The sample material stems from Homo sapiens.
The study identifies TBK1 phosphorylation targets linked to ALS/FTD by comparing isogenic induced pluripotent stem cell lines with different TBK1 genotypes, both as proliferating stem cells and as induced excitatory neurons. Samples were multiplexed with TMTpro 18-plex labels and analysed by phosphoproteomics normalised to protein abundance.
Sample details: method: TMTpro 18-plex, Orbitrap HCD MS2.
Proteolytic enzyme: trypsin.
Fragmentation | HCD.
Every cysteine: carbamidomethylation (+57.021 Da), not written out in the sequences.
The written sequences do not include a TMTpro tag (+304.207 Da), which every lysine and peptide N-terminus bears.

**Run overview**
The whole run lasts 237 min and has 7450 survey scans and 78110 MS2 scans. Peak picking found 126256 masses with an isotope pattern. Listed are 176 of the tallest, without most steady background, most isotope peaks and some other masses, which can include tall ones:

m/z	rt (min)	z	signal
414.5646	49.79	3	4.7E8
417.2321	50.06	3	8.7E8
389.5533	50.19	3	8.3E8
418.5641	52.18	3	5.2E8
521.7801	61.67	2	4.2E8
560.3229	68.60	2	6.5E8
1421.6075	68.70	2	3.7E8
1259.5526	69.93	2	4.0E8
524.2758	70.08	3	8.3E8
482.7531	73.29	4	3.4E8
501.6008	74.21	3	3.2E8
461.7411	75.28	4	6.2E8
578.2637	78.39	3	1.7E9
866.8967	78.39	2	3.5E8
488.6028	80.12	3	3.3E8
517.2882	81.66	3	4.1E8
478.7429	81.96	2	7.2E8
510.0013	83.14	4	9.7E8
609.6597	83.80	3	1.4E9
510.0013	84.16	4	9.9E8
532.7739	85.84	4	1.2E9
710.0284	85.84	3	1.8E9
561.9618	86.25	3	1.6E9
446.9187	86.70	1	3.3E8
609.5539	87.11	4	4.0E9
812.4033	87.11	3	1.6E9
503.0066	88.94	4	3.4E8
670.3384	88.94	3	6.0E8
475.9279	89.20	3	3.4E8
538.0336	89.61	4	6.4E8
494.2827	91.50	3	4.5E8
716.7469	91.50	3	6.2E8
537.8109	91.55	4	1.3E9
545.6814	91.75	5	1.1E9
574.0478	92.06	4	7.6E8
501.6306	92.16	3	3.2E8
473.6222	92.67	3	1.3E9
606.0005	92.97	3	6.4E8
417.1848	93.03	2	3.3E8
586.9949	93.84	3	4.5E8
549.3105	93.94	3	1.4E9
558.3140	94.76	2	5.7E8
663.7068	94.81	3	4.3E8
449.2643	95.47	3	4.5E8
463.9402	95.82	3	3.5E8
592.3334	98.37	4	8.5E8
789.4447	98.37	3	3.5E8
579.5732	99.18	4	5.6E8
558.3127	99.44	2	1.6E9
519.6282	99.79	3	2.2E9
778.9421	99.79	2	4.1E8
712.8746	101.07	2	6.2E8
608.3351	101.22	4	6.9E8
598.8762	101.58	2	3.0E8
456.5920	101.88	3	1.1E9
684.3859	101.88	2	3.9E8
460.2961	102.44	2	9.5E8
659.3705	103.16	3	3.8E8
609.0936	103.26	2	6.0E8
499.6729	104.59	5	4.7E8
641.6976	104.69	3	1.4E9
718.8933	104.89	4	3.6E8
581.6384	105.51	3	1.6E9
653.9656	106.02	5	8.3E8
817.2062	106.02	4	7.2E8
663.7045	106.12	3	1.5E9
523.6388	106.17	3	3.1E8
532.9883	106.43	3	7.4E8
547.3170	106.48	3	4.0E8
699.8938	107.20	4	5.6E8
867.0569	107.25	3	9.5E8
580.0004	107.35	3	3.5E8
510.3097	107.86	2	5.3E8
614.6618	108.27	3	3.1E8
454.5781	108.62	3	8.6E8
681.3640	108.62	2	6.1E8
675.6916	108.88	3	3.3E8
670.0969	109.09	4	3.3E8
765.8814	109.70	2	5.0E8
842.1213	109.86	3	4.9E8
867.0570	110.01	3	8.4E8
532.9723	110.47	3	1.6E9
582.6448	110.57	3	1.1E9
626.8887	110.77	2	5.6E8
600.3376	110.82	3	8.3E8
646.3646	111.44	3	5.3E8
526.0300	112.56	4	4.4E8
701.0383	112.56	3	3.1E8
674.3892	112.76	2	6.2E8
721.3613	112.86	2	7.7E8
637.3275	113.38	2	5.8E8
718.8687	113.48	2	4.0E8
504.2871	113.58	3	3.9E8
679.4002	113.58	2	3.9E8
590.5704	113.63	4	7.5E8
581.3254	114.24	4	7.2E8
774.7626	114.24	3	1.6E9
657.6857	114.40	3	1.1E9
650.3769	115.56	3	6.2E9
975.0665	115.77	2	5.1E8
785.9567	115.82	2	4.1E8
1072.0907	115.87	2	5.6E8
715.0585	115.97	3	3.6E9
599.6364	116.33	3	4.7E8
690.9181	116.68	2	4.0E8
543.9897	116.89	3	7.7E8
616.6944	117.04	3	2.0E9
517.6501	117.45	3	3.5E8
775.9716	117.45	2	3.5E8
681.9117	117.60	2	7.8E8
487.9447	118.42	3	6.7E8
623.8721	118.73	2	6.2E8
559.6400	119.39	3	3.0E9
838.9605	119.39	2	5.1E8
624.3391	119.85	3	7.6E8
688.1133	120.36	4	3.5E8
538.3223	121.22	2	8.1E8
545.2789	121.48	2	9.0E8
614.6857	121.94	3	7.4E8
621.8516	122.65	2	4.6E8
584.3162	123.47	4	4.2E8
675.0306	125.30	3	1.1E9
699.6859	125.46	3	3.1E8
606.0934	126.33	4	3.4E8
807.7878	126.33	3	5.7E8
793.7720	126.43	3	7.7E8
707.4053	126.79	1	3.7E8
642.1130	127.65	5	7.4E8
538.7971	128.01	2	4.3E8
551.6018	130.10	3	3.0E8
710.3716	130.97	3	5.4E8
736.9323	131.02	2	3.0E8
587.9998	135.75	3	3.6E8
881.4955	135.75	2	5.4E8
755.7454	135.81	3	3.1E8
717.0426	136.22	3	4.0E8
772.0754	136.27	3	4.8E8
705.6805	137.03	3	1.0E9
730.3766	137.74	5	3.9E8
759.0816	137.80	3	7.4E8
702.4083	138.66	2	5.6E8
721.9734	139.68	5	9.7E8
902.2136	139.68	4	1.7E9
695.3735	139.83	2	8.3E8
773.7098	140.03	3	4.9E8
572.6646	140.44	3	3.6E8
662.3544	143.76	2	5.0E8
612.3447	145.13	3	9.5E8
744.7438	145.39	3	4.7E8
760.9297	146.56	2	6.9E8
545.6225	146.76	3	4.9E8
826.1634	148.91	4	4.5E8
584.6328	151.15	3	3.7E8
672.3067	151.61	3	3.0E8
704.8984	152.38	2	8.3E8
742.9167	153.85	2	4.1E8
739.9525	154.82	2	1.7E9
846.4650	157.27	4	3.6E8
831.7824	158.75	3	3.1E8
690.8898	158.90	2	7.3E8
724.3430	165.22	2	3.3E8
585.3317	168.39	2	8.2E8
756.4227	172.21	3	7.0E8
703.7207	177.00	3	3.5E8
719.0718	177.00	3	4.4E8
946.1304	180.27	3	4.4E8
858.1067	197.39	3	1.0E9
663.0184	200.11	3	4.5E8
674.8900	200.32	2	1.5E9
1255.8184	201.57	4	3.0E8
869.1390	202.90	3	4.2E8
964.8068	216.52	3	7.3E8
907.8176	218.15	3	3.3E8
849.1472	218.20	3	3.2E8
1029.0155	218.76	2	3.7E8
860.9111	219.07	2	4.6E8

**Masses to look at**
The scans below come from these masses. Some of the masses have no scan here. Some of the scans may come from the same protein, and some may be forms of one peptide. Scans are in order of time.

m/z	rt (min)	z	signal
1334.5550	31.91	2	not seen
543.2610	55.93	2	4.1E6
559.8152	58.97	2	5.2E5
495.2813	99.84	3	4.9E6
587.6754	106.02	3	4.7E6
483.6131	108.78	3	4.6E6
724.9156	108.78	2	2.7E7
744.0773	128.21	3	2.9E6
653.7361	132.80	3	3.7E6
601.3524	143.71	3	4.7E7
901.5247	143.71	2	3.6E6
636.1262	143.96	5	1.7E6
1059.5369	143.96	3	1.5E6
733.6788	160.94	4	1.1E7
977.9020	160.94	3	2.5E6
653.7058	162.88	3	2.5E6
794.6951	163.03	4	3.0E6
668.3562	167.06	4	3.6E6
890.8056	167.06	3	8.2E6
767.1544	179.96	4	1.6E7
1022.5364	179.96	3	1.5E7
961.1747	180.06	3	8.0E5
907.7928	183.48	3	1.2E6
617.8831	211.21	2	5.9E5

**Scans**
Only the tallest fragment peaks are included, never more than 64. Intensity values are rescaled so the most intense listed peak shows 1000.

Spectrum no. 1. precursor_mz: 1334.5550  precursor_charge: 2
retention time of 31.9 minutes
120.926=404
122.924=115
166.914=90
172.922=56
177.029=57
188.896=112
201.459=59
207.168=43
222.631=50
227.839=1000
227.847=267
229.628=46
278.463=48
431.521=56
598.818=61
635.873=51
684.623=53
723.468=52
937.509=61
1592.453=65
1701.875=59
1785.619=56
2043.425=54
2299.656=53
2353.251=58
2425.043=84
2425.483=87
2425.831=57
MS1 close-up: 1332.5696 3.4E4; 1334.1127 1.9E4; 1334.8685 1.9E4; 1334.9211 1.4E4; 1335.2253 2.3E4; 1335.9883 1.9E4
Proposed peptide: unknown

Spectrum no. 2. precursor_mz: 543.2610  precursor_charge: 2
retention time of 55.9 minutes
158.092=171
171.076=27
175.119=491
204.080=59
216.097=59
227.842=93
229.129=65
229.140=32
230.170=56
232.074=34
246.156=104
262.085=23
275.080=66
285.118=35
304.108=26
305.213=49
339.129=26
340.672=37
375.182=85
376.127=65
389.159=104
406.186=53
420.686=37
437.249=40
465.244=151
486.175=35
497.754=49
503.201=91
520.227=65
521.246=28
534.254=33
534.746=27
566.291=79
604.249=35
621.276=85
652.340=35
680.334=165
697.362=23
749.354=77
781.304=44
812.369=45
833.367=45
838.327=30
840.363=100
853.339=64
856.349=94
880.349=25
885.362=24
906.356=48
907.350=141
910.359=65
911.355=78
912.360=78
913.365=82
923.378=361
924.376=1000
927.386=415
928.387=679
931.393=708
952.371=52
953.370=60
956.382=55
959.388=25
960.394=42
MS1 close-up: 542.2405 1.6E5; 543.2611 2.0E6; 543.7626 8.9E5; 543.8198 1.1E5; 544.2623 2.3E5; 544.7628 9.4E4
Proposed peptide: CTGGCAR 99%
From: Transmembrane 4 L6 family member 4 (TM4SF4, P48230)
Marked peaks:
- y1 +R, 175.119
- y2 +A, 246.156
- y3 +C, 406.186
- y5 +GG, 520.227
- y6 +T, 621.276
- b1 +C, 465.244
- b2 +T, 566.291
- b4 +GG, 680.334
- b5 +C, 840.363
- y1-NH3, 158.092
- y2-NH3, 229.129
- y3-NH3, 389.159
- y5-NH3, 503.201
- y6-NH3, 604.249
- a1, 437.249
- a4, 652.340
- a5, 812.369
- precursor-H2O^2, 534.254
- precursor-NH3^2, 534.746
- int TGG, 216.097
- int GGC, 275.080
- int TGGC, 376.127
- intact tag, 305.213

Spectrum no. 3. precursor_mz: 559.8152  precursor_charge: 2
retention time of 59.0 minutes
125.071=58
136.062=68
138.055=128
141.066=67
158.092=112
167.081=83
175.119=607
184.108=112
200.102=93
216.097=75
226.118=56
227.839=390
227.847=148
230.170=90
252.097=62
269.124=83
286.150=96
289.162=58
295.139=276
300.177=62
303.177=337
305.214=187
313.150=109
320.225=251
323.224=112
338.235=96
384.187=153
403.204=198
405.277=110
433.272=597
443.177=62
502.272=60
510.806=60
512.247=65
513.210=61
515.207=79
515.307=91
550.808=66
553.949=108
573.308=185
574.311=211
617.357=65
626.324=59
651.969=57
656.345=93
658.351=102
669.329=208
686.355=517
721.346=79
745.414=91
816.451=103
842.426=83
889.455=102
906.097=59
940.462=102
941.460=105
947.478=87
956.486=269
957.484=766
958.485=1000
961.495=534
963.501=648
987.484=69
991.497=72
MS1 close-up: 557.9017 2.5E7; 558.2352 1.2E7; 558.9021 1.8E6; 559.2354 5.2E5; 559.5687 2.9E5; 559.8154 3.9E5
Proposed peptide: QPSQAQR 95%
From: Tetratricopeptide repeat protein 19, mitochondrial (TTC19, Q6DKK2)
Marked peaks:
- y1 +R, 175.119
- y2 +Q, 303.177
- y4 +QA, 502.272
- y6 +PS, 686.355
- b1 +Q, 433.272
- b3 +PS, 617.357
- b4 +Q, 745.414
- b5 +A, 816.451
- y1-NH3, 158.092
- y2-NH3, 286.150
- y6-NH3, 669.329
- a1, 405.277
- precursor-H2O^2, 550.808
- int PSQ-H2O, 295.139
- int PSQ, 313.150
- int PSQA, 384.187
- int PSQAQ, 512.247
- intact tag, 305.214

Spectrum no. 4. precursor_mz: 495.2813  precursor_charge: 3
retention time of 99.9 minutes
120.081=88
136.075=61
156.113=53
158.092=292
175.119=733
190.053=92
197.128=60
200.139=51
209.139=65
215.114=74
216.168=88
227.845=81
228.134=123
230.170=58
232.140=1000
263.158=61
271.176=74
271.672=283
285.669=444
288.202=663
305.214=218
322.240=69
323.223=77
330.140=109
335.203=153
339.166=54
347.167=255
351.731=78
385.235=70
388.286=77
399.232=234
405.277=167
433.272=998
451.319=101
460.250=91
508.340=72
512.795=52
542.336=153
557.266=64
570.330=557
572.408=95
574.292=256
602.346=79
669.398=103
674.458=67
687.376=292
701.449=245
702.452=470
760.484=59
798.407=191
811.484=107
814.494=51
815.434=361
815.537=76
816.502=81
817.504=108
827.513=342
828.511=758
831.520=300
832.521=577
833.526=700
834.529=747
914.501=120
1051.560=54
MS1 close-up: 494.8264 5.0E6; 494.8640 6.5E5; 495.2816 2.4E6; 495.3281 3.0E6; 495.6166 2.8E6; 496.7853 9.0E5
Proposed peptide: QHVQINLN[Deamidated]GR 99%
From: RNA N(6)-adenosine-methyltransferase METTL16 (METTL16, Q86W50)
Marked peaks:
- y1 +R, 175.119
- y2 +G, 232.140
- y3 +N[Deamidated], 347.167
- y4 +L, 460.250
- y5 +N, 574.292
- y6 +I, 687.376
- y7 +Q, 815.434
- y8 +V, 914.501
- y9 +H, 1051.560
- b1 +Q, 433.272
- b2 +H, 570.330
- b2^2, 285.669
- b3 +V, 669.398
- b3^2, 335.203
- b4^2 +Q, 399.232
- b6^2 +IN, 512.795
- y1-NH3, 158.092
- y2-NH3, 215.114
- y3-NH3, 330.140
- y5-NH3, 557.266
- y7-NH3, 798.407
- a1, 405.277
- a2, 542.336
- int VQ-CO, 200.139
- int VQ, 228.134
- intact tag, 305.214

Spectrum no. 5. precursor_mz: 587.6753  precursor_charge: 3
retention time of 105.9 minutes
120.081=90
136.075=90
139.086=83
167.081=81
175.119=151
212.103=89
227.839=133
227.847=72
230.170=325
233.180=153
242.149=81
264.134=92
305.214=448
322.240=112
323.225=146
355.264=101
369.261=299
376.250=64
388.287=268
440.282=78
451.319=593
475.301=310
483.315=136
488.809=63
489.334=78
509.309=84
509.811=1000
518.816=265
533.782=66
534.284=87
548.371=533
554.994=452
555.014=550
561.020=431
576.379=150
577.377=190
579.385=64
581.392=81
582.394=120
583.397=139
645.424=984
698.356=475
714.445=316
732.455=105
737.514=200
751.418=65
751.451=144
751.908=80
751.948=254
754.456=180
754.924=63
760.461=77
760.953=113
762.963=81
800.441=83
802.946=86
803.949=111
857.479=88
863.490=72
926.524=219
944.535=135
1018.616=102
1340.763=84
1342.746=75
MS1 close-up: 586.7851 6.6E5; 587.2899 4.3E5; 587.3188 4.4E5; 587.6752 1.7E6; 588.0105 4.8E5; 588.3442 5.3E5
Proposed peptide: KPDS[Phospho]PPK 99%
From: Remodeling and spacing factor 1 (RSF1, Q96T23)
Marked peaks:
- y1 +K, 451.319
- y2 +P, 548.371
- y3 +P, 645.424
- b1 +K, 737.514
- b1^2, 369.261
- b3^2 +PD, 475.301
- y4-H3PO4, 714.445
- y6-H3PO4, 926.524
- b4-H3PO4, 1018.616
- b4-H3PO4^2, 509.811
- precursor-H3PO4^3, 555.014
- intact tag, 305.214

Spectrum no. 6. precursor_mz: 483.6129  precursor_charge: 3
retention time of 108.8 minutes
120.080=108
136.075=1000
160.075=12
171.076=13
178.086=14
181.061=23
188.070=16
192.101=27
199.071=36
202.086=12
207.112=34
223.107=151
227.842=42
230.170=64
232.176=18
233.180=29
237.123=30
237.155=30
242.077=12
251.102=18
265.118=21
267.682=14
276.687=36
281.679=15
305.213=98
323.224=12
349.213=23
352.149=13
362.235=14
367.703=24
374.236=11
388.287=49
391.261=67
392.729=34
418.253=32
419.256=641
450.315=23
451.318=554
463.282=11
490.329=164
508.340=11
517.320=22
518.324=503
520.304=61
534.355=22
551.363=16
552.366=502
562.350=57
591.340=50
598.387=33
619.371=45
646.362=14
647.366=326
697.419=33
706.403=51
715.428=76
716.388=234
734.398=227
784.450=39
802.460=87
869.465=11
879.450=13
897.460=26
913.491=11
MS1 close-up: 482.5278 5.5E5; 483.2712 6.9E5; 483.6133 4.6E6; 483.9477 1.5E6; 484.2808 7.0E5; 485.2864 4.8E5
Proposed peptide: NVESYTK 99%
From: Dolichyl-diphosphooligosaccharide--protein glycosyltransferase subunit 1 (RPN1, P04843)
Marked peaks:
- y1 +K, 451.318
- y2 +T, 552.366
- y2^2, 276.687
- y3 +Y, 715.428
- y4 +S, 802.460
- b1 +N, 419.256
- b2 +V, 518.324
- b3 +E, 647.366
- b4 +S, 734.398
- b5 +Y, 897.460
- y2-H2O, 534.355
- y2-H2O^2, 267.682
- y3-H2O, 697.419
- y3-H2O^2, 349.213
- y4-H2O, 784.450
- y4-H2O^2, 392.729
- y5-H2O, 913.491
- b4-H2O, 716.388
- b5-H2O, 879.450
- a1, 391.261
- a2, 490.329
- a3, 619.371
- a4, 706.403
- a5, 869.465
- int SY-CO, 223.107
- int YT-CO, 237.123
- int SY, 251.102
- int YT, 265.118
- int SYT, 352.149
- Y immonium, 136.075
- intact tag, 305.213

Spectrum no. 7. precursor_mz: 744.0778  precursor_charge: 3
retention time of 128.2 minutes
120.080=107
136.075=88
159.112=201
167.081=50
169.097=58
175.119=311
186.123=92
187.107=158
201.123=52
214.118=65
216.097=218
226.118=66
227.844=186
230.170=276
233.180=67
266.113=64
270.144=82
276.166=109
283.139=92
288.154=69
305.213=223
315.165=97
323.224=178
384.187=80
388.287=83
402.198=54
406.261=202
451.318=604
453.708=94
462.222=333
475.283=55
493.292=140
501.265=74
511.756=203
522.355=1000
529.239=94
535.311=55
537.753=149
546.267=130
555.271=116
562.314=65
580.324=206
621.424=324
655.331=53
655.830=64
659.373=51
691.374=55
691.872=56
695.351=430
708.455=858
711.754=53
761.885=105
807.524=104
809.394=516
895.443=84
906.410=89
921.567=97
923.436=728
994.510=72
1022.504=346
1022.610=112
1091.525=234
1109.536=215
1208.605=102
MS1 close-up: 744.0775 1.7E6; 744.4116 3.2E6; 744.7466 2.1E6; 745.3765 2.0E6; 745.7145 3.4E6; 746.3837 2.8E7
Proposed peptide: TSSDNNVSVTNVSVAK 99%
From: RecQ-like DNA helicase BLM (BLM, P54132)
Marked peaks:
- y1 +K, 451.318
- y2 +A, 522.355
- y3 +V, 621.424
- y4 +S, 708.455
- y5 +V, 807.524
- y6 +N, 921.567
- y7 +T, 1022.610
- b1 +T, 406.261
- b2 +S, 493.292
- b3 +S, 580.324
- b4 +D, 695.351
- b5 +N, 809.394
- b6 +N, 923.436
- b7 +V, 1022.504
- b8 +S, 1109.536
- b9 +V, 1208.605
- b2-H2O, 475.283
- b3-H2O, 562.314
- b6-NH3, 906.410
- b8-H2O, 1091.525
- a6, 895.443
- a7, 994.510
- int VS-CO, 159.112
- int VS-H2O, 169.097
- int NV-CO, 186.123
- int VS, 187.107
- int VT, 201.123
- int NV, 214.118
- int TN, 216.097
- int SVT-H2O, 270.144
- int SVT, 288.154
- int VTN, 315.165
- int SVTN, 402.198
- intact tag, 305.213

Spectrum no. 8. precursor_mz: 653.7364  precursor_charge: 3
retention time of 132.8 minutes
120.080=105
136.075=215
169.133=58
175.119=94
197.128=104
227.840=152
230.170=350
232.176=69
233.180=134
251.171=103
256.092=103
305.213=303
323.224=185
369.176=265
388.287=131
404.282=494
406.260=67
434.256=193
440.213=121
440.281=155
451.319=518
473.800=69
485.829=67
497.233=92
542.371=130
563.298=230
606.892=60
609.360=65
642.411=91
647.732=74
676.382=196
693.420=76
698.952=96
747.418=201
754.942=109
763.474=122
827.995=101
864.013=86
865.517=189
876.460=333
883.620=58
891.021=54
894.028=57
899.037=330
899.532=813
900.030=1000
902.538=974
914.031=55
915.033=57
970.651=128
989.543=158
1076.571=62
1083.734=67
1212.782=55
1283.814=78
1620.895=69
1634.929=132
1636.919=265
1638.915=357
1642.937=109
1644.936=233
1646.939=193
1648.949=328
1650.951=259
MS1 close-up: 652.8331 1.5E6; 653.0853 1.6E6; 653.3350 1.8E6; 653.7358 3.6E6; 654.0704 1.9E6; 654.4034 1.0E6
Proposed peptide: EELAELSKK 99%
From: Tetratricopeptide repeat protein 19, mitochondrial (TTC19, Q6DKK2)
Marked peaks:
- y1 +K, 451.319
- y2 +K, 883.620
- y3 +S, 970.651
- y3^2, 485.829
- y4 +L, 1083.734
- y4^2, 542.371
- y5 +E, 1212.782
- y5^2, 606.892
- y6 +A, 1283.814
- y6^2, 642.411
- y7^2 +L, 698.952
- y8^2 +E, 763.474
- b1 +E, 434.256
- b2 +E, 563.298
- b3 +L, 676.382
- b4 +A, 747.418
- b5 +E, 876.460
- b6 +L, 989.543
- b7 +S, 1076.571
- b8^2 +K, 754.942
- a1, 406.260
- precursor-H2O^3, 647.732
- intact tag, 305.213

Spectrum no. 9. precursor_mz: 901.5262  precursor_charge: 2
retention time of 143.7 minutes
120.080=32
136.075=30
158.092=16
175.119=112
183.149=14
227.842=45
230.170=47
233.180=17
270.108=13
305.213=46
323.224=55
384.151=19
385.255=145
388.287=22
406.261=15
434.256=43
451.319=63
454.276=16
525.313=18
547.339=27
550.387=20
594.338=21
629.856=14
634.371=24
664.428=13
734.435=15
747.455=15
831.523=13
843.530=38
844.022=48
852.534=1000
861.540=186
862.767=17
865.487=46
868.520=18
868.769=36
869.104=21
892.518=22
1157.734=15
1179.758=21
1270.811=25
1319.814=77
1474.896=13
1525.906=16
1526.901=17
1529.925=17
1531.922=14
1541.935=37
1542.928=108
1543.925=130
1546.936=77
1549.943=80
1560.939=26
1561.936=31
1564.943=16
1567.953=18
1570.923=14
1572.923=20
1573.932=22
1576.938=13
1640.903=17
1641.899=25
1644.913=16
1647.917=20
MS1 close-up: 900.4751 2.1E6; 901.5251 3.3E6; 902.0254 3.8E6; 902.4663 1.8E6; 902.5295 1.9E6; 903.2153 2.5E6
Proposed peptide: ELSLKAS[Phospho]PLR 99%
From: RNA N(6)-adenosine-methyltransferase METTL16 (METTL16, Q86W50)
Marked peaks:
- y1 +R, 175.119
- y3 +PL, 385.255
- b1 +E, 434.256
- b2 +L, 547.339
- b3 +S, 634.371
- b4 +L, 747.455
- b5 +K, 1179.758
- y1-NH3, 158.092
- y4-H3PO4, 454.276
- y5-H3PO4, 525.313
- y8-H3PO4, 1157.734
- y9-H3PO4, 1270.811
- b7-H3PO4, 1319.814
- a1, 406.261
- precursor-H3PO4^2, 852.534
- precursor-H2O^2, 892.518
- intact tag, 305.213

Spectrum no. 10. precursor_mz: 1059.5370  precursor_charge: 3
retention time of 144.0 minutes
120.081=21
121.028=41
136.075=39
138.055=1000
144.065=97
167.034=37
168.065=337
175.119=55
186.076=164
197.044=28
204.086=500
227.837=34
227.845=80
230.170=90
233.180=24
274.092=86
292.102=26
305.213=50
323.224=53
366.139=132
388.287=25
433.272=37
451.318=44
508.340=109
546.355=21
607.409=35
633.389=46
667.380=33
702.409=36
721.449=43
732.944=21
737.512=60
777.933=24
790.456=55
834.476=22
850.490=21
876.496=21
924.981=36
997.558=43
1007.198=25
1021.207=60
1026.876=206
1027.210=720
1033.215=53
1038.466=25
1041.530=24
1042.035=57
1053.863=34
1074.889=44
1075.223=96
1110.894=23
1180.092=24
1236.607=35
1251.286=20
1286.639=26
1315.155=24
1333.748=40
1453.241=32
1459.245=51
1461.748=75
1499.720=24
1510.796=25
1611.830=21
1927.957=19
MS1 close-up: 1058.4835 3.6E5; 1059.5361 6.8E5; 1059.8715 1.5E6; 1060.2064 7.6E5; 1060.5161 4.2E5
Proposed peptide: KPYRIES[Phospho]DEEEDFENVGK 99%
From: Remodeling and spacing factor 1 (RSF1, Q96T23)
Marked peaks:
- y1 +K, 451.318
- y2 +G, 508.340
- y3 +V, 607.409
- y4 +N, 721.449
- y5 +E, 850.490
- y6 +F, 997.558
- y10, 1499.720
- b1 +K, 737.512
- b7-H3PO4^2, 732.944
- b8-H3PO4^2, 790.456
- b12-H3PO4^2, 1041.530
- b15-H3PO4^2, 1236.607
- precursor-H3PO4^3, 1026.876
- precursor-NH3^3, 1053.863
- F immonium, 120.081
- Y immonium, 136.075
- intact tag, 305.213
- precursor-H3PO4^3 isotope, 1027.210
- b12-H3PO4^2 isotope, 1042.035

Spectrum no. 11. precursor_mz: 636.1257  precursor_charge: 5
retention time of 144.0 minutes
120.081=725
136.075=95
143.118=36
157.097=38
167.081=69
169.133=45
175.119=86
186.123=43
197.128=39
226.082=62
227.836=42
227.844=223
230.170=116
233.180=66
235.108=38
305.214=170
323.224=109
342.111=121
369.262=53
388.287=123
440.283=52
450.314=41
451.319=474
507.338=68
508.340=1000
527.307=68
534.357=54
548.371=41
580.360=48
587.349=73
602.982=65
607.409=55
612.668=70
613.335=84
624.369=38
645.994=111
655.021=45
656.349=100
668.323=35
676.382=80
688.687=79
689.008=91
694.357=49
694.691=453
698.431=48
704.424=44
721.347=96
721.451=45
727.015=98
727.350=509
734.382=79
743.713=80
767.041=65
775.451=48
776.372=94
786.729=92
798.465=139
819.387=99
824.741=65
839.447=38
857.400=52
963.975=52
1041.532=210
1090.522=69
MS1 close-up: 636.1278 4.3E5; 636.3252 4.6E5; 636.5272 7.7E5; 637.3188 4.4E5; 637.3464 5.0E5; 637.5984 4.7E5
The same neutral mass as scan 10, in a different charge state and at about the same time. Shared peaks include scan 10's y1, y2, y3 and y4.
Proposed peptide: KPYRIES[Phospho]DEEEDFENVGK 99%
From: Remodeling and spacing factor 1 (RSF1, Q96T23)
Marked peaks:
- y1 +K, 451.319
- y2 +G, 508.340
- y3 +V, 607.409
- y4 +N, 721.451
- b1^2 +K, 369.262
- b6^2, 698.431
- b8^2 +S[Phospho]D, 839.447
- b9^3 +E, 602.982
- b10^3 +E, 645.994
- b11^3 +E, 689.008
- b12^2 +D, 1090.522
- b12^3, 727.350
- b13^3 +F, 776.372
- b14^3 +E, 819.387
- b15^3 +N, 857.400
- y4-NH3, 704.424
- b12-H3PO4^2, 1041.532
- int VG, 157.097
- F immonium, 120.081
- Y immonium, 136.075
- intact tag, 305.214

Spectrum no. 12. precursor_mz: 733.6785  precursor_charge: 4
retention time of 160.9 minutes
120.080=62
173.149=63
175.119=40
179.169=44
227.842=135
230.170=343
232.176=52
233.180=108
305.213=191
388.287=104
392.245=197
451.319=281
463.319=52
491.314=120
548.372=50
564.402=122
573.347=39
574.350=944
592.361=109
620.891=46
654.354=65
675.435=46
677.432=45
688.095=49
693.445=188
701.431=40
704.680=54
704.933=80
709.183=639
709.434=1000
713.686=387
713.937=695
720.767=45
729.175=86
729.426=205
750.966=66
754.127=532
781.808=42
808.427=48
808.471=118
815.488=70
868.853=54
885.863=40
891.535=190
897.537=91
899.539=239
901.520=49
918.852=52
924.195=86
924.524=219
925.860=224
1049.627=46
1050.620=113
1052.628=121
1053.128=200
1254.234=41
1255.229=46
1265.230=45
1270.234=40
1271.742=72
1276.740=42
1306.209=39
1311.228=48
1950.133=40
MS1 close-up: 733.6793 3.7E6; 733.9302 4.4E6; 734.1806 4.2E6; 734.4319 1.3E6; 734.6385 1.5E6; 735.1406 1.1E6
Proposed peptide: SVTPT[Phospho]KEFLKDEIK 55%; SVT[Phospho]PTKEFLKDEIK 45%
Localization is not certain.
From: Remodeling and spacing factor 1 (RSF1, Q96T23)
Marked peaks (first sequence):
- y1 +K, 451.319
- y2 +I, 564.402
- y3 +E, 693.445
- y4 +D, 808.471
- y5^2 +K, 620.891
- y6^2 +L, 677.432
- y7^2 +F, 750.966
- y8^2 +E, 815.488
- y9^3 +K, 688.095
- b1 +S, 392.245
- b2 +V, 491.314
- b3 +T, 592.361
- y3-H2O, 675.435
- b3-H2O, 574.350
- a2, 463.319
- precursor-H3PO4^4, 709.183
- precursor-H2O^4, 729.175
- precursor-NH3^4, 729.426
- F immonium, 120.080
- intact tag, 305.213
- precursor-H3PO4^4 isotope, 709.434

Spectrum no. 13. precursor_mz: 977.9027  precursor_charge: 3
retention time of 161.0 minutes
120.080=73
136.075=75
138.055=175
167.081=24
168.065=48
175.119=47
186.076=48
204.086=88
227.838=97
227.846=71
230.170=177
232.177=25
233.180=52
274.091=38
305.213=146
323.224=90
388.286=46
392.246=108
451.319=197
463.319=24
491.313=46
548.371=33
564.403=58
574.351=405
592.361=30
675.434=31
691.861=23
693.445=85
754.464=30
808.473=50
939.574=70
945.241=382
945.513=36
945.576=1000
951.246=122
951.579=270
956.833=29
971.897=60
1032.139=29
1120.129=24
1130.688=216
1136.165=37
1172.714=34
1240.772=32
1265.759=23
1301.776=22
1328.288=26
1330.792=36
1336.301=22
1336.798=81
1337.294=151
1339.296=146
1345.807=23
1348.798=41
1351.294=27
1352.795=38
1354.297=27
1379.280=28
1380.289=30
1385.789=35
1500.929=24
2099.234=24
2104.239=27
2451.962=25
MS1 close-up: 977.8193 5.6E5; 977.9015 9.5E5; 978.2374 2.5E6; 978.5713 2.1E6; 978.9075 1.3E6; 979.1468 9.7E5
Proposed peptide: SVT[Phospho]PTKEFLKDEIK 95%
From: Remodeling and spacing factor 1 (RSF1, Q96T23)
Marked peaks:
- y1 +K, 451.319
- y2 +I, 564.403
- y3 +E, 693.445
- y4 +D, 808.473
- y5 +K, 1240.772
- y7 +FL, 1500.929
- y11^2, 1130.688
- b1 +S, 392.246
- b2 +V, 491.313
- b11^2, 1120.129
- y3-H2O, 675.434
- b3-H3PO4, 574.351
- a2, 463.319
- precursor-H3PO4^3, 945.241
- precursor-H2O^3, 971.897
- F immonium, 120.080
- intact tag, 305.213
- precursor-H3PO4^3 isotope, 945.576

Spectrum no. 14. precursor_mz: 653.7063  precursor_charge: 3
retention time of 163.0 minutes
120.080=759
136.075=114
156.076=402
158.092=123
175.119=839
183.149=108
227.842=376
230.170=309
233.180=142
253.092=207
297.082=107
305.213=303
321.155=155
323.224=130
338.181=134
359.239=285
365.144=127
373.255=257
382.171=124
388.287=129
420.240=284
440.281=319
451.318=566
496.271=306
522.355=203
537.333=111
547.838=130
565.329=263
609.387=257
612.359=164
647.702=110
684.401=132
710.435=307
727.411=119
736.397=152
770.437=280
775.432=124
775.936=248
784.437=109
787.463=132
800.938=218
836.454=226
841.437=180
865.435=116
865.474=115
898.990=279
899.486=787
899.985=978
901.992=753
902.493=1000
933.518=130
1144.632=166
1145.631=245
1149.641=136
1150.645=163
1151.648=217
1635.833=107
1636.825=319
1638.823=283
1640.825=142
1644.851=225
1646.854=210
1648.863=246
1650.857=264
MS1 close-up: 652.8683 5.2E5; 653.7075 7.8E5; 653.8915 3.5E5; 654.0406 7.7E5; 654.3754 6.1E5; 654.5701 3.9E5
Proposed peptide: DLKEEFTEALR 99%
From: Tripeptidyl-peptidase 2 (TPP2, P29144)
Marked peaks:
- y1 +R, 175.119
- y3 +AL, 359.239
- y6 +FTE, 736.397
- y7 +E, 865.435
- y10^2 +LKE, 770.437
- b1 +D, 420.240
- b4^2 +LKE, 547.838
- b5^2 +E, 612.359
- b8^2 +FTE, 800.938
- b9^2 +A, 836.454
- y1-NH3, 158.092
- b7-H2O^2, 727.411
- precursor-H2O^3, 647.702
- F immonium, 120.080
- intact tag, 305.213

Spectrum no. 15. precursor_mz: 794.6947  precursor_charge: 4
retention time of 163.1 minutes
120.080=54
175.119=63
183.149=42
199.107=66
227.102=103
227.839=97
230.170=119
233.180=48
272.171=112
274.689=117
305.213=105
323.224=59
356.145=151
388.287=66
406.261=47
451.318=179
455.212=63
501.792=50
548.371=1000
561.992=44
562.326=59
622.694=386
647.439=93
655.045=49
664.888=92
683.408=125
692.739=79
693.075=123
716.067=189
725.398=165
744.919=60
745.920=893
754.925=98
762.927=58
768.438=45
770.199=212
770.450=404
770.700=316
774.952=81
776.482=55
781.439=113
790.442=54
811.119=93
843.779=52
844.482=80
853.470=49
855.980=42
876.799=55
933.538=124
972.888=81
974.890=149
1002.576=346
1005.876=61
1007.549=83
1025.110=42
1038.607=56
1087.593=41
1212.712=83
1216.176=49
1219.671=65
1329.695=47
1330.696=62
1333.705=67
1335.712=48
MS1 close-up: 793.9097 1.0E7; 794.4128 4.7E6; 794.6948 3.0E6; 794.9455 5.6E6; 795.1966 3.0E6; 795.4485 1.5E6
Proposed peptide: TFLDKDAQRLS[Phospho]PIPEEVPK 99%
From: Remodeling and spacing factor 1 (RSF1, Q96T23)
Marked peaks:
- y1 +K, 451.318
- y2 +P, 548.371
- y2^2, 274.689
- y3 +V, 647.439
- y4 +E, 776.482
- y6 +PE, 1002.576
- y6^2, 501.792
- y8 +PI, 1212.712
- b1 +T, 406.261
- b4 +FLD, 781.439
- b6^2 +KD, 664.888
- b9^3 +AQR, 561.992
- b13^2, 1087.593
- b13^3, 725.398
- b16^3 +PEE, 843.779
- b17^3 +V, 876.799
- b11-H3PO4^2, 933.538
- b13-H3PO4^2, 1038.607
- b16-H3PO4^2, 1216.176
- precursor-H3PO4^4, 770.199
- precursor-NH3^4, 790.442
- int PEE, 356.145
- int PEEV, 455.212
- F immonium, 120.080
- intact tag, 305.213
- b9^3 isotope, 562.326
- precursor-H3PO4^4 isotope, 770.450
- precursor-H3PO4^4 2nd isotope, 770.700

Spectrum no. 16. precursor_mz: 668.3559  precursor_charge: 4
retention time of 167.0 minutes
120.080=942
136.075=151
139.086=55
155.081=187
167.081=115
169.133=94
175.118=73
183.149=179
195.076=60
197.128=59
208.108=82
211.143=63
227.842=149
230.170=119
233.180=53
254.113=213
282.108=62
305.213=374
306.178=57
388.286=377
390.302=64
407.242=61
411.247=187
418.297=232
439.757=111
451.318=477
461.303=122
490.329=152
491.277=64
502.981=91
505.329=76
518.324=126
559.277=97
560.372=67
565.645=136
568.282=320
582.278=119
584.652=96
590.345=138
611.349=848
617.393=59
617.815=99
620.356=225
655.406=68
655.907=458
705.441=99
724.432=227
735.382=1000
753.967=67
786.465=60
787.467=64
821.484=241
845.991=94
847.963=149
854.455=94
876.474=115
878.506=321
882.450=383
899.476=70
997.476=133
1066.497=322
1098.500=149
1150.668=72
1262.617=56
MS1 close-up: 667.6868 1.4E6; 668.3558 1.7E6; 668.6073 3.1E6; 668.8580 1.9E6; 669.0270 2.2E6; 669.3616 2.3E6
Proposed peptide: LSDDFDS[Phospho]PVKGPLCK 99%
From: Remodeling and spacing factor 1 (RSF1, Q96T23)
Marked peaks:
- y1 +K, 451.318
- y2 +C, 611.349
- y2^2, 306.178
- y3 +L, 724.432
- y4 +P, 821.484
- y4^2, 411.247
- y5 +G, 878.506
- y5^2, 439.757
- y6^2 +K, 655.907
- y7^2 +V, 705.441
- y8^2 +P, 753.967
- y8^3, 502.981
- b1 +L, 418.297
- b2 +S, 505.329
- b3 +D, 620.356
- b4 +D, 735.382
- b5 +F, 882.450
- b6 +D, 997.476
- y10-H3PO4^2, 845.991
- b7-H3PO4, 1066.497
- b9-H3PO4, 1262.617
- b10-H3PO4^2, 847.963
- b11-H3PO4^2, 876.474
- a1, 390.302
- a5, 854.455
- int GP, 155.081
- int PV-CO, 169.133
- int PL-CO, 183.149
- int PV, 197.128
- int PL, 211.143
- int KG, 490.329
- F immonium, 120.080
- intact tag, 305.213

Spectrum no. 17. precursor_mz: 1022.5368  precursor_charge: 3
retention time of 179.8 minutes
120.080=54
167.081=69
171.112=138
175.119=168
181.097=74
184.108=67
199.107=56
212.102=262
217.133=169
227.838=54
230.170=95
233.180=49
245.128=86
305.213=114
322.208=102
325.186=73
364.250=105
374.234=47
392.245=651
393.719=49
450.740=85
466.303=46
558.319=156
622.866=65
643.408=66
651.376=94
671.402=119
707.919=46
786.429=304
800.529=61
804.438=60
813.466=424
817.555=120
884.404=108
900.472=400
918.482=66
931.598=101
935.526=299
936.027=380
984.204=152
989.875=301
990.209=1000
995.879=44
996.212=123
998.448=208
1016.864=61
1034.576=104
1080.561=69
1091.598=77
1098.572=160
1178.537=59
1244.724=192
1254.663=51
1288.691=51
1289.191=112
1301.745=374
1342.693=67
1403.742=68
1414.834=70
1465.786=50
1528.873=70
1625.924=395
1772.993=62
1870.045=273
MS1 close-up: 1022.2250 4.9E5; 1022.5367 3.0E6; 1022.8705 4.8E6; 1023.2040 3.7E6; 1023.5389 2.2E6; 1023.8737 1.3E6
Proposed peptide: SPS[Phospho]LDNPTPFPNLGPSENPLKR 95%
From: Interferon regulatory factor 3 (IRF3, Q14653)
Marked peaks:
- y1 +R, 175.119
- y4 +PLK, 817.555
- y5 +N, 931.598
- y5^2, 466.303
- y8 +PSE, 1244.724
- y8^2, 622.866
- y9 +G, 1301.745
- y9^2, 651.376
- y10 +L, 1414.834
- y10^2, 707.919
- y11 +N, 1528.873
- y12 +P, 1625.924
- y12^2, 813.466
- y13 +F, 1772.993
- y14 +P, 1870.045
- y14^2, 935.526
- y16^2 +PT, 1034.576
- y17^2 +N, 1091.598
- b1 +S, 392.245
- b5, 884.404
- b6 +N, 998.448
- y4-NH3, 800.529
- y21-H3PO4^2, 1288.691
- b3-H3PO4, 558.319
- b4-H3PO4, 671.402
- b5-H3PO4, 786.429
- b6-H3PO4, 900.472
- b8-H3PO4, 1098.572
- b8-H2O, 1178.537
- b10-H3PO4, 1342.693
- a1, 364.250
- precursor-H3PO4^3, 989.875
- precursor-NH3^3, 1016.864
- int LG, 171.112
- int PT-H2O, 181.097
- int NP-CO, 184.108
- int PT, 199.107
- int NP, 212.102
- int PF-CO, 217.133
- int PF, 245.128
- int PNL, 325.186
- F immonium, 120.080
- intact tag, 305.213
- y14^2 isotope, 936.027
- precursor-H3PO4^3 isotope, 990.209
- y21-H3PO4^2 isotope, 1289.191

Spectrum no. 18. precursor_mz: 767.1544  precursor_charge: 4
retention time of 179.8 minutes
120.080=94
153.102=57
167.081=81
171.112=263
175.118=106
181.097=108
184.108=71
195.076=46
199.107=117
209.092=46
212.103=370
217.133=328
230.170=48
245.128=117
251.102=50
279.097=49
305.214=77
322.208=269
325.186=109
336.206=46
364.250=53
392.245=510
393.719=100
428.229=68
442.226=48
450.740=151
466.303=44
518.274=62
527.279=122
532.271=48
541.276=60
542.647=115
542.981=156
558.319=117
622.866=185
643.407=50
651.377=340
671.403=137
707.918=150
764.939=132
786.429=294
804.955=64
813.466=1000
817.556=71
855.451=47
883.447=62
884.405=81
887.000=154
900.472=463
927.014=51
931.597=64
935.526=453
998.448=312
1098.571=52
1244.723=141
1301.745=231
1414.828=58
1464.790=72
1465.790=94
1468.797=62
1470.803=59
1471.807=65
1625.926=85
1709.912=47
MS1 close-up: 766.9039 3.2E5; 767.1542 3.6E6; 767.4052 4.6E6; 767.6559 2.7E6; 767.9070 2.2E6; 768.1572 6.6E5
Same neutral mass as scan 17, at another charge and at about the same time. Shared peaks include that scan's y8^2, y9, y9^2, y10, y10^2, y12, y12^2 and y14^2.
Proposed peptide: SPS[Phospho]LDNPTPFPNLGPSENPLKR 95%
From: Interferon regulatory factor 3 (IRF3, Q14653)
Marked peaks:
- y1 +R, 175.118
- y4 +PLK, 817.556
- y5 +N, 931.597
- y5^2, 466.303
- y8 +PSE, 1244.723
- y8^2, 622.866
- y9 +G, 1301.745
- y9^2, 651.377
- y10 +L, 1414.828
- y10^2, 707.918
- y11^2 +N, 764.939
- y12 +P, 1625.926
- y12^2, 813.466
- y12^3, 542.647
- y13^2 +F, 887.000
- y14^2 +P, 935.526
- b1 +S, 392.245
- b5, 884.405
- b6 +N, 998.448
- y12-NH3^2, 804.955
- y14-NH3^2, 927.014
- b3-H3PO4, 558.319
- b4-H3PO4, 671.403
- b5-H3PO4, 786.429
- b6-H3PO4, 900.472
- b8-H3PO4, 1098.571
- a1, 364.250
- int LG, 171.112
- int PT-H2O, 181.097
- int NP-CO, 184.108
- int PT, 199.107
- int NP, 212.103
- int PF-CO, 217.133
- int PF, 245.128
- int PNL, 325.186
- F immonium, 120.080
- intact tag, 305.214
- y12^3 isotope, 542.981

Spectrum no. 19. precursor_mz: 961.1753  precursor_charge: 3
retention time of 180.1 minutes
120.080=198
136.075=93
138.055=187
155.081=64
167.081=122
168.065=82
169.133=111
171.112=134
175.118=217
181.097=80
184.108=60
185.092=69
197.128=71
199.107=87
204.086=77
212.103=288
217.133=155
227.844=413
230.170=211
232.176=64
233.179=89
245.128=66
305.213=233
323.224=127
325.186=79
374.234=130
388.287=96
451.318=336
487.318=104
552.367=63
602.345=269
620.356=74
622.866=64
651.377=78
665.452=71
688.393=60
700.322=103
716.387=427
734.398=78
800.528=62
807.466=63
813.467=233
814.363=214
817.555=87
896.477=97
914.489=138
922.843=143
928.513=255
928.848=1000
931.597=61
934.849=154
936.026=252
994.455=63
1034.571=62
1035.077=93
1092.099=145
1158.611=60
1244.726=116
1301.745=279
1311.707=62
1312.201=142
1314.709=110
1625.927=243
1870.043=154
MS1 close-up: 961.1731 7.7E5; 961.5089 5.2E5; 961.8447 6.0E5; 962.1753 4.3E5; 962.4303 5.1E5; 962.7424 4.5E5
Compared with scan 18, the neutral mass is about 184.08 Da lighter. Recurring here: that scan's y4, y5, y8, y8^2, y9, y9^2, y12 and y12^2. Moved by the same mass: that scan's b5 to 700.322 (b3 here), b6 to 814.363 (b4 here).
Proposed peptide: S[Phospho]LDNPTPFPNLGPSENPLKR 99%
From: Interferon regulatory factor 3 (IRF3, Q14653)
Marked peaks:
- y1 +R, 175.118
- y4 +PLK, 817.555
- y5 +N, 931.597
- y8 +PSE, 1244.726
- y8^2, 622.866
- y9 +G, 1301.745
- y9^2, 651.377
- y12 +PNL, 1625.927
- y12^2, 813.467
- y14 +PF, 1870.043
- y16^2 +PT, 1034.571
- b3 +S[Phospho]LD, 700.322
- b4 +N, 814.363
- y4-NH3, 800.528
- b2-H3PO4, 487.318
- b3-H3PO4, 602.345
- b4-H3PO4, 716.387
- b6-H3PO4, 914.489
- b6-H2O, 994.455
- b8-H3PO4, 1158.611
- precursor-H3PO4^3, 928.513
- int PNL, 325.186
- F immonium, 120.080
- intact tag, 305.213
- y16^2 isotope, 1035.077

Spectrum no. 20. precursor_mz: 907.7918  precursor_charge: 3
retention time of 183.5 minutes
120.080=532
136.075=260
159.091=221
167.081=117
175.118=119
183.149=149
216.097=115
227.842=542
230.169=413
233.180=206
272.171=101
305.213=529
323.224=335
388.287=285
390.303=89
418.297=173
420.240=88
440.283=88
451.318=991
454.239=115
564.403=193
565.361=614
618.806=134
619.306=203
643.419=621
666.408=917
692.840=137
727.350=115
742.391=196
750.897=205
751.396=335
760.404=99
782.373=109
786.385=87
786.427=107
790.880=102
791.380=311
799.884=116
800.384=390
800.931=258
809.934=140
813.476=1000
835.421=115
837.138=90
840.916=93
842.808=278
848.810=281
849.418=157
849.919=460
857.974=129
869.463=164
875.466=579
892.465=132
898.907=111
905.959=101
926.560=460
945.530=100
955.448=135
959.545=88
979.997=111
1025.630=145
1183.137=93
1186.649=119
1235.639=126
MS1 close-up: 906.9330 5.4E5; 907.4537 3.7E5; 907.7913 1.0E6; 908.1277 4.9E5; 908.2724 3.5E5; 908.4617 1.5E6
Proposed peptide: LRS[Phospho]PS[Phospho]QGGSFSQVIFTNK 80%; LRS[Phospho]PSQGGS[Phospho]FSQVIFTNK 15%
Localization is not certain.
From: Zinc finger protein 397 (ZNF397, Q8NF99)
Marked peaks (first sequence):
- y1 +K, 451.318
- y2 +N, 565.361
- y3 +T, 666.408
- y4 +F, 813.476
- y5 +I, 926.560
- y6 +V, 1025.630
- b1 +L, 418.297
- y12-NH3^2, 786.427
- b3-H3PO4, 643.419
- b5-H3PO4^2, 454.239
- b9-H3PO4^2, 618.806
- b12-H3PO4^2, 799.884
- b13-H3PO4^2, 849.418
- b14-H3PO4^2, 905.959
- a1, 390.303
- F immonium, 120.080
- intact tag, 305.213
- b9-H3PO4^2 isotope, 619.306

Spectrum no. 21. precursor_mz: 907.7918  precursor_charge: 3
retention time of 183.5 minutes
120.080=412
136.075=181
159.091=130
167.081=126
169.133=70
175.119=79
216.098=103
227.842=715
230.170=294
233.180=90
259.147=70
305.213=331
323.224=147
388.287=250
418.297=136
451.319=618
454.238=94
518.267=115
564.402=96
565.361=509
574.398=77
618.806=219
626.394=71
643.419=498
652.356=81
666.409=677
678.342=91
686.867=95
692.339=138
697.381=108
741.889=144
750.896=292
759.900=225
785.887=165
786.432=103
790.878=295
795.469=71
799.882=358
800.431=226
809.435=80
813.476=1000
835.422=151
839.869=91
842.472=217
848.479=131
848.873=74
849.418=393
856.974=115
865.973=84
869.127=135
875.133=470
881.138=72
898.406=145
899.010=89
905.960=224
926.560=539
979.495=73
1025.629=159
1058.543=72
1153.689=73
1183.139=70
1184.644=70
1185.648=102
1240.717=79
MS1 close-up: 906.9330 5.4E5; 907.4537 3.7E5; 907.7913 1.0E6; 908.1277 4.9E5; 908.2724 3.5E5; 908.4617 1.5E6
Proposed peptide: LRS[Phospho]PS[Phospho]QGGSFSQVIFTNK 98%
From: Zinc finger protein 397 (ZNF397, Q8NF99)
Marked peaks:
- y1 +K, 451.319
- y2 +N, 565.361
- y3 +T, 666.409
- y4 +F, 813.476
- y5 +I, 926.560
- y6 +V, 1025.629
- y7 +Q, 1153.689
- y8 +S, 1240.717
- b1 +L, 418.297
- b2 +R, 574.398
- b12^2, 848.873
- b13^2 +V, 898.406
- y4-H2O, 795.469
- b3-H3PO4, 643.419
- b5-H3PO4^2, 454.238
- b6-H3PO4^2, 518.267
- b9-H3PO4^2, 618.806
- b10-H3PO4^2, 692.339
- b12-H3PO4^2, 799.882
- b12-H2O^2, 839.869
- b13-H3PO4^2, 849.418
- b14-H3PO4^2, 905.960
- b15-H3PO4^2, 979.495
- precursor-H3PO4^3, 875.133
- int SQ, 216.098
- F immonium, 120.080
- intact tag, 305.213

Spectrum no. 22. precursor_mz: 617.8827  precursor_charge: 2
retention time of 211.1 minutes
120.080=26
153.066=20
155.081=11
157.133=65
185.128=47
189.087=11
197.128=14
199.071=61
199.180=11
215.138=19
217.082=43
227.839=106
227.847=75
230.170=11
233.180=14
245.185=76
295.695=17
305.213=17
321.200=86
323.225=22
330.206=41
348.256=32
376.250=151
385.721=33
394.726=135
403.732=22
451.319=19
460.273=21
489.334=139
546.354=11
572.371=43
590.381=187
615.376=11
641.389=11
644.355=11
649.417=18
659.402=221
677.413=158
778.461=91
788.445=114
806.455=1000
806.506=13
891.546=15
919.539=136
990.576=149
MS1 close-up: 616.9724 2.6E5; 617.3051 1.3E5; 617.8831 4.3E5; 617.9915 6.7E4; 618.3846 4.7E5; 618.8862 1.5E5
Proposed peptide: ALTSEIALL 99%
From: Dolichyl-diphosphooligosaccharide--protein glycosyltransferase subunit 1 (RPN1, P04843)
Marked peaks:
- y2 +LL, 245.185
- b1 +A, 376.250
- b2 +L, 489.334
- b3 +T, 590.381
- b4 +S, 677.413
- b5 +E, 806.455
- b6 +I, 919.539
- b7 +A, 990.576
- b3-H2O, 572.371
- b4-H2O, 659.402
- b5-H2O, 788.445
- a1, 348.256
- a4, 649.417
- a5, 778.461
- a6, 891.546
- int IA-CO, 157.133
- int IA, 185.128
- int TS, 189.087
- int LT-H2O, 197.128
- int SE-H2O, 199.071
- int LT, 215.138
- int SE, 217.082
- intact tag, 305.213

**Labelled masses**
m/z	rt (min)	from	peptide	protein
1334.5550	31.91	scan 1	no label	-
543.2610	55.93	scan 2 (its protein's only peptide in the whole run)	CTGGCAR	TM4SF4 (rests on one peptide)
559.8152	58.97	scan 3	QPSQAQR	TTC19
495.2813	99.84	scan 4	QHVQINLN[Deamidated]GR	METTL16
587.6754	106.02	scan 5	KPDS[Phospho]PPK	RSF1
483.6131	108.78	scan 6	NVESYTK	RPN1
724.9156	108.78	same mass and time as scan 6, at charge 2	NVESYTK	RPN1
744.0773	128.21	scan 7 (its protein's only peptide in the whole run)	TSSDNNVSVTNVSVAK	BLM (rests on one peptide)
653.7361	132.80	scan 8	EELAELSKK	TTC19
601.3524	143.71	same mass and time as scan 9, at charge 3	ELSLKAS[Phospho]PLR	METTL16
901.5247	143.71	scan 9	ELSLKAS[Phospho]PLR	METTL16
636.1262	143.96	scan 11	KPYRIES[Phospho]DEEEDFENVGK	RSF1
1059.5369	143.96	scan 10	KPYRIES[Phospho]DEEEDFENVGK	RSF1
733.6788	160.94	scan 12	SVTPT[Phospho]KEFLKDEIK (site uncertain)	RSF1
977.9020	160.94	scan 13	SVT[Phospho]PTKEFLKDEIK	RSF1
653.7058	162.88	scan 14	DLKEEFTEALR	TPP2
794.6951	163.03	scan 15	TFLDKDAQRLS[Phospho]PIPEEVPK	RSF1
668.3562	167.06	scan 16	LSDDFDS[Phospho]PVKGPLCK	RSF1
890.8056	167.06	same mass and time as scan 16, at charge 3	LSDDFDS[Phospho]PVKGPLCK	RSF1
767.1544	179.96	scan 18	SPS[Phospho]LDNPTPFPNLGPSENPLKR	IRF3
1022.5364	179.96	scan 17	SPS[Phospho]LDNPTPFPNLGPSENPLKR	IRF3
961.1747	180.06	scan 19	S[Phospho]LDNPTPFPNLGPSENPLKR	IRF3
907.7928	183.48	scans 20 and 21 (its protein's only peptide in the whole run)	LRS[Phospho]PS[Phospho]QGGSFSQVIFTNK	ZNF397 (rests on one peptide)
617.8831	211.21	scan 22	ALTSEIALL	RPN1

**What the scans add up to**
- Scans 3 and 8: 2 peptides of Tetratricopeptide repeat protein 19, mitochondrial (TTC19, Q6DKK2). These scans cover residues 252-258 and 362-370 of its 380 residues.
- Scans 4 and 9: 2 peptides of RNA N(6)-adenosine-methyltransferase METTL16 (METTL16, Q86W50). These scans cover residues 32-41 and 323-332 of its 562 residues.
- Scans 5, 10, 11, 12, 13, 15 and 16: 5 peptides of Remodeling and spacing factor 1 (RSF1, Q96T23). These scans cover residues 391-419, 594-612, 745-751 and 1339-1356 of its 1441 residues.
- Scans 6 and 22: 2 peptides of Dolichyl-diphosphooligosaccharide--protein glycosyltransferase subunit 1 (RPN1, P04843). These scans cover residues 181-187 and 525-533 of its 607 residues.
- Scans 17, 18 and 19: 2 peptides of Interferon regulatory factor 3 (IRF3, Q14653). These scans cover residues 173-194 of its 427 residues.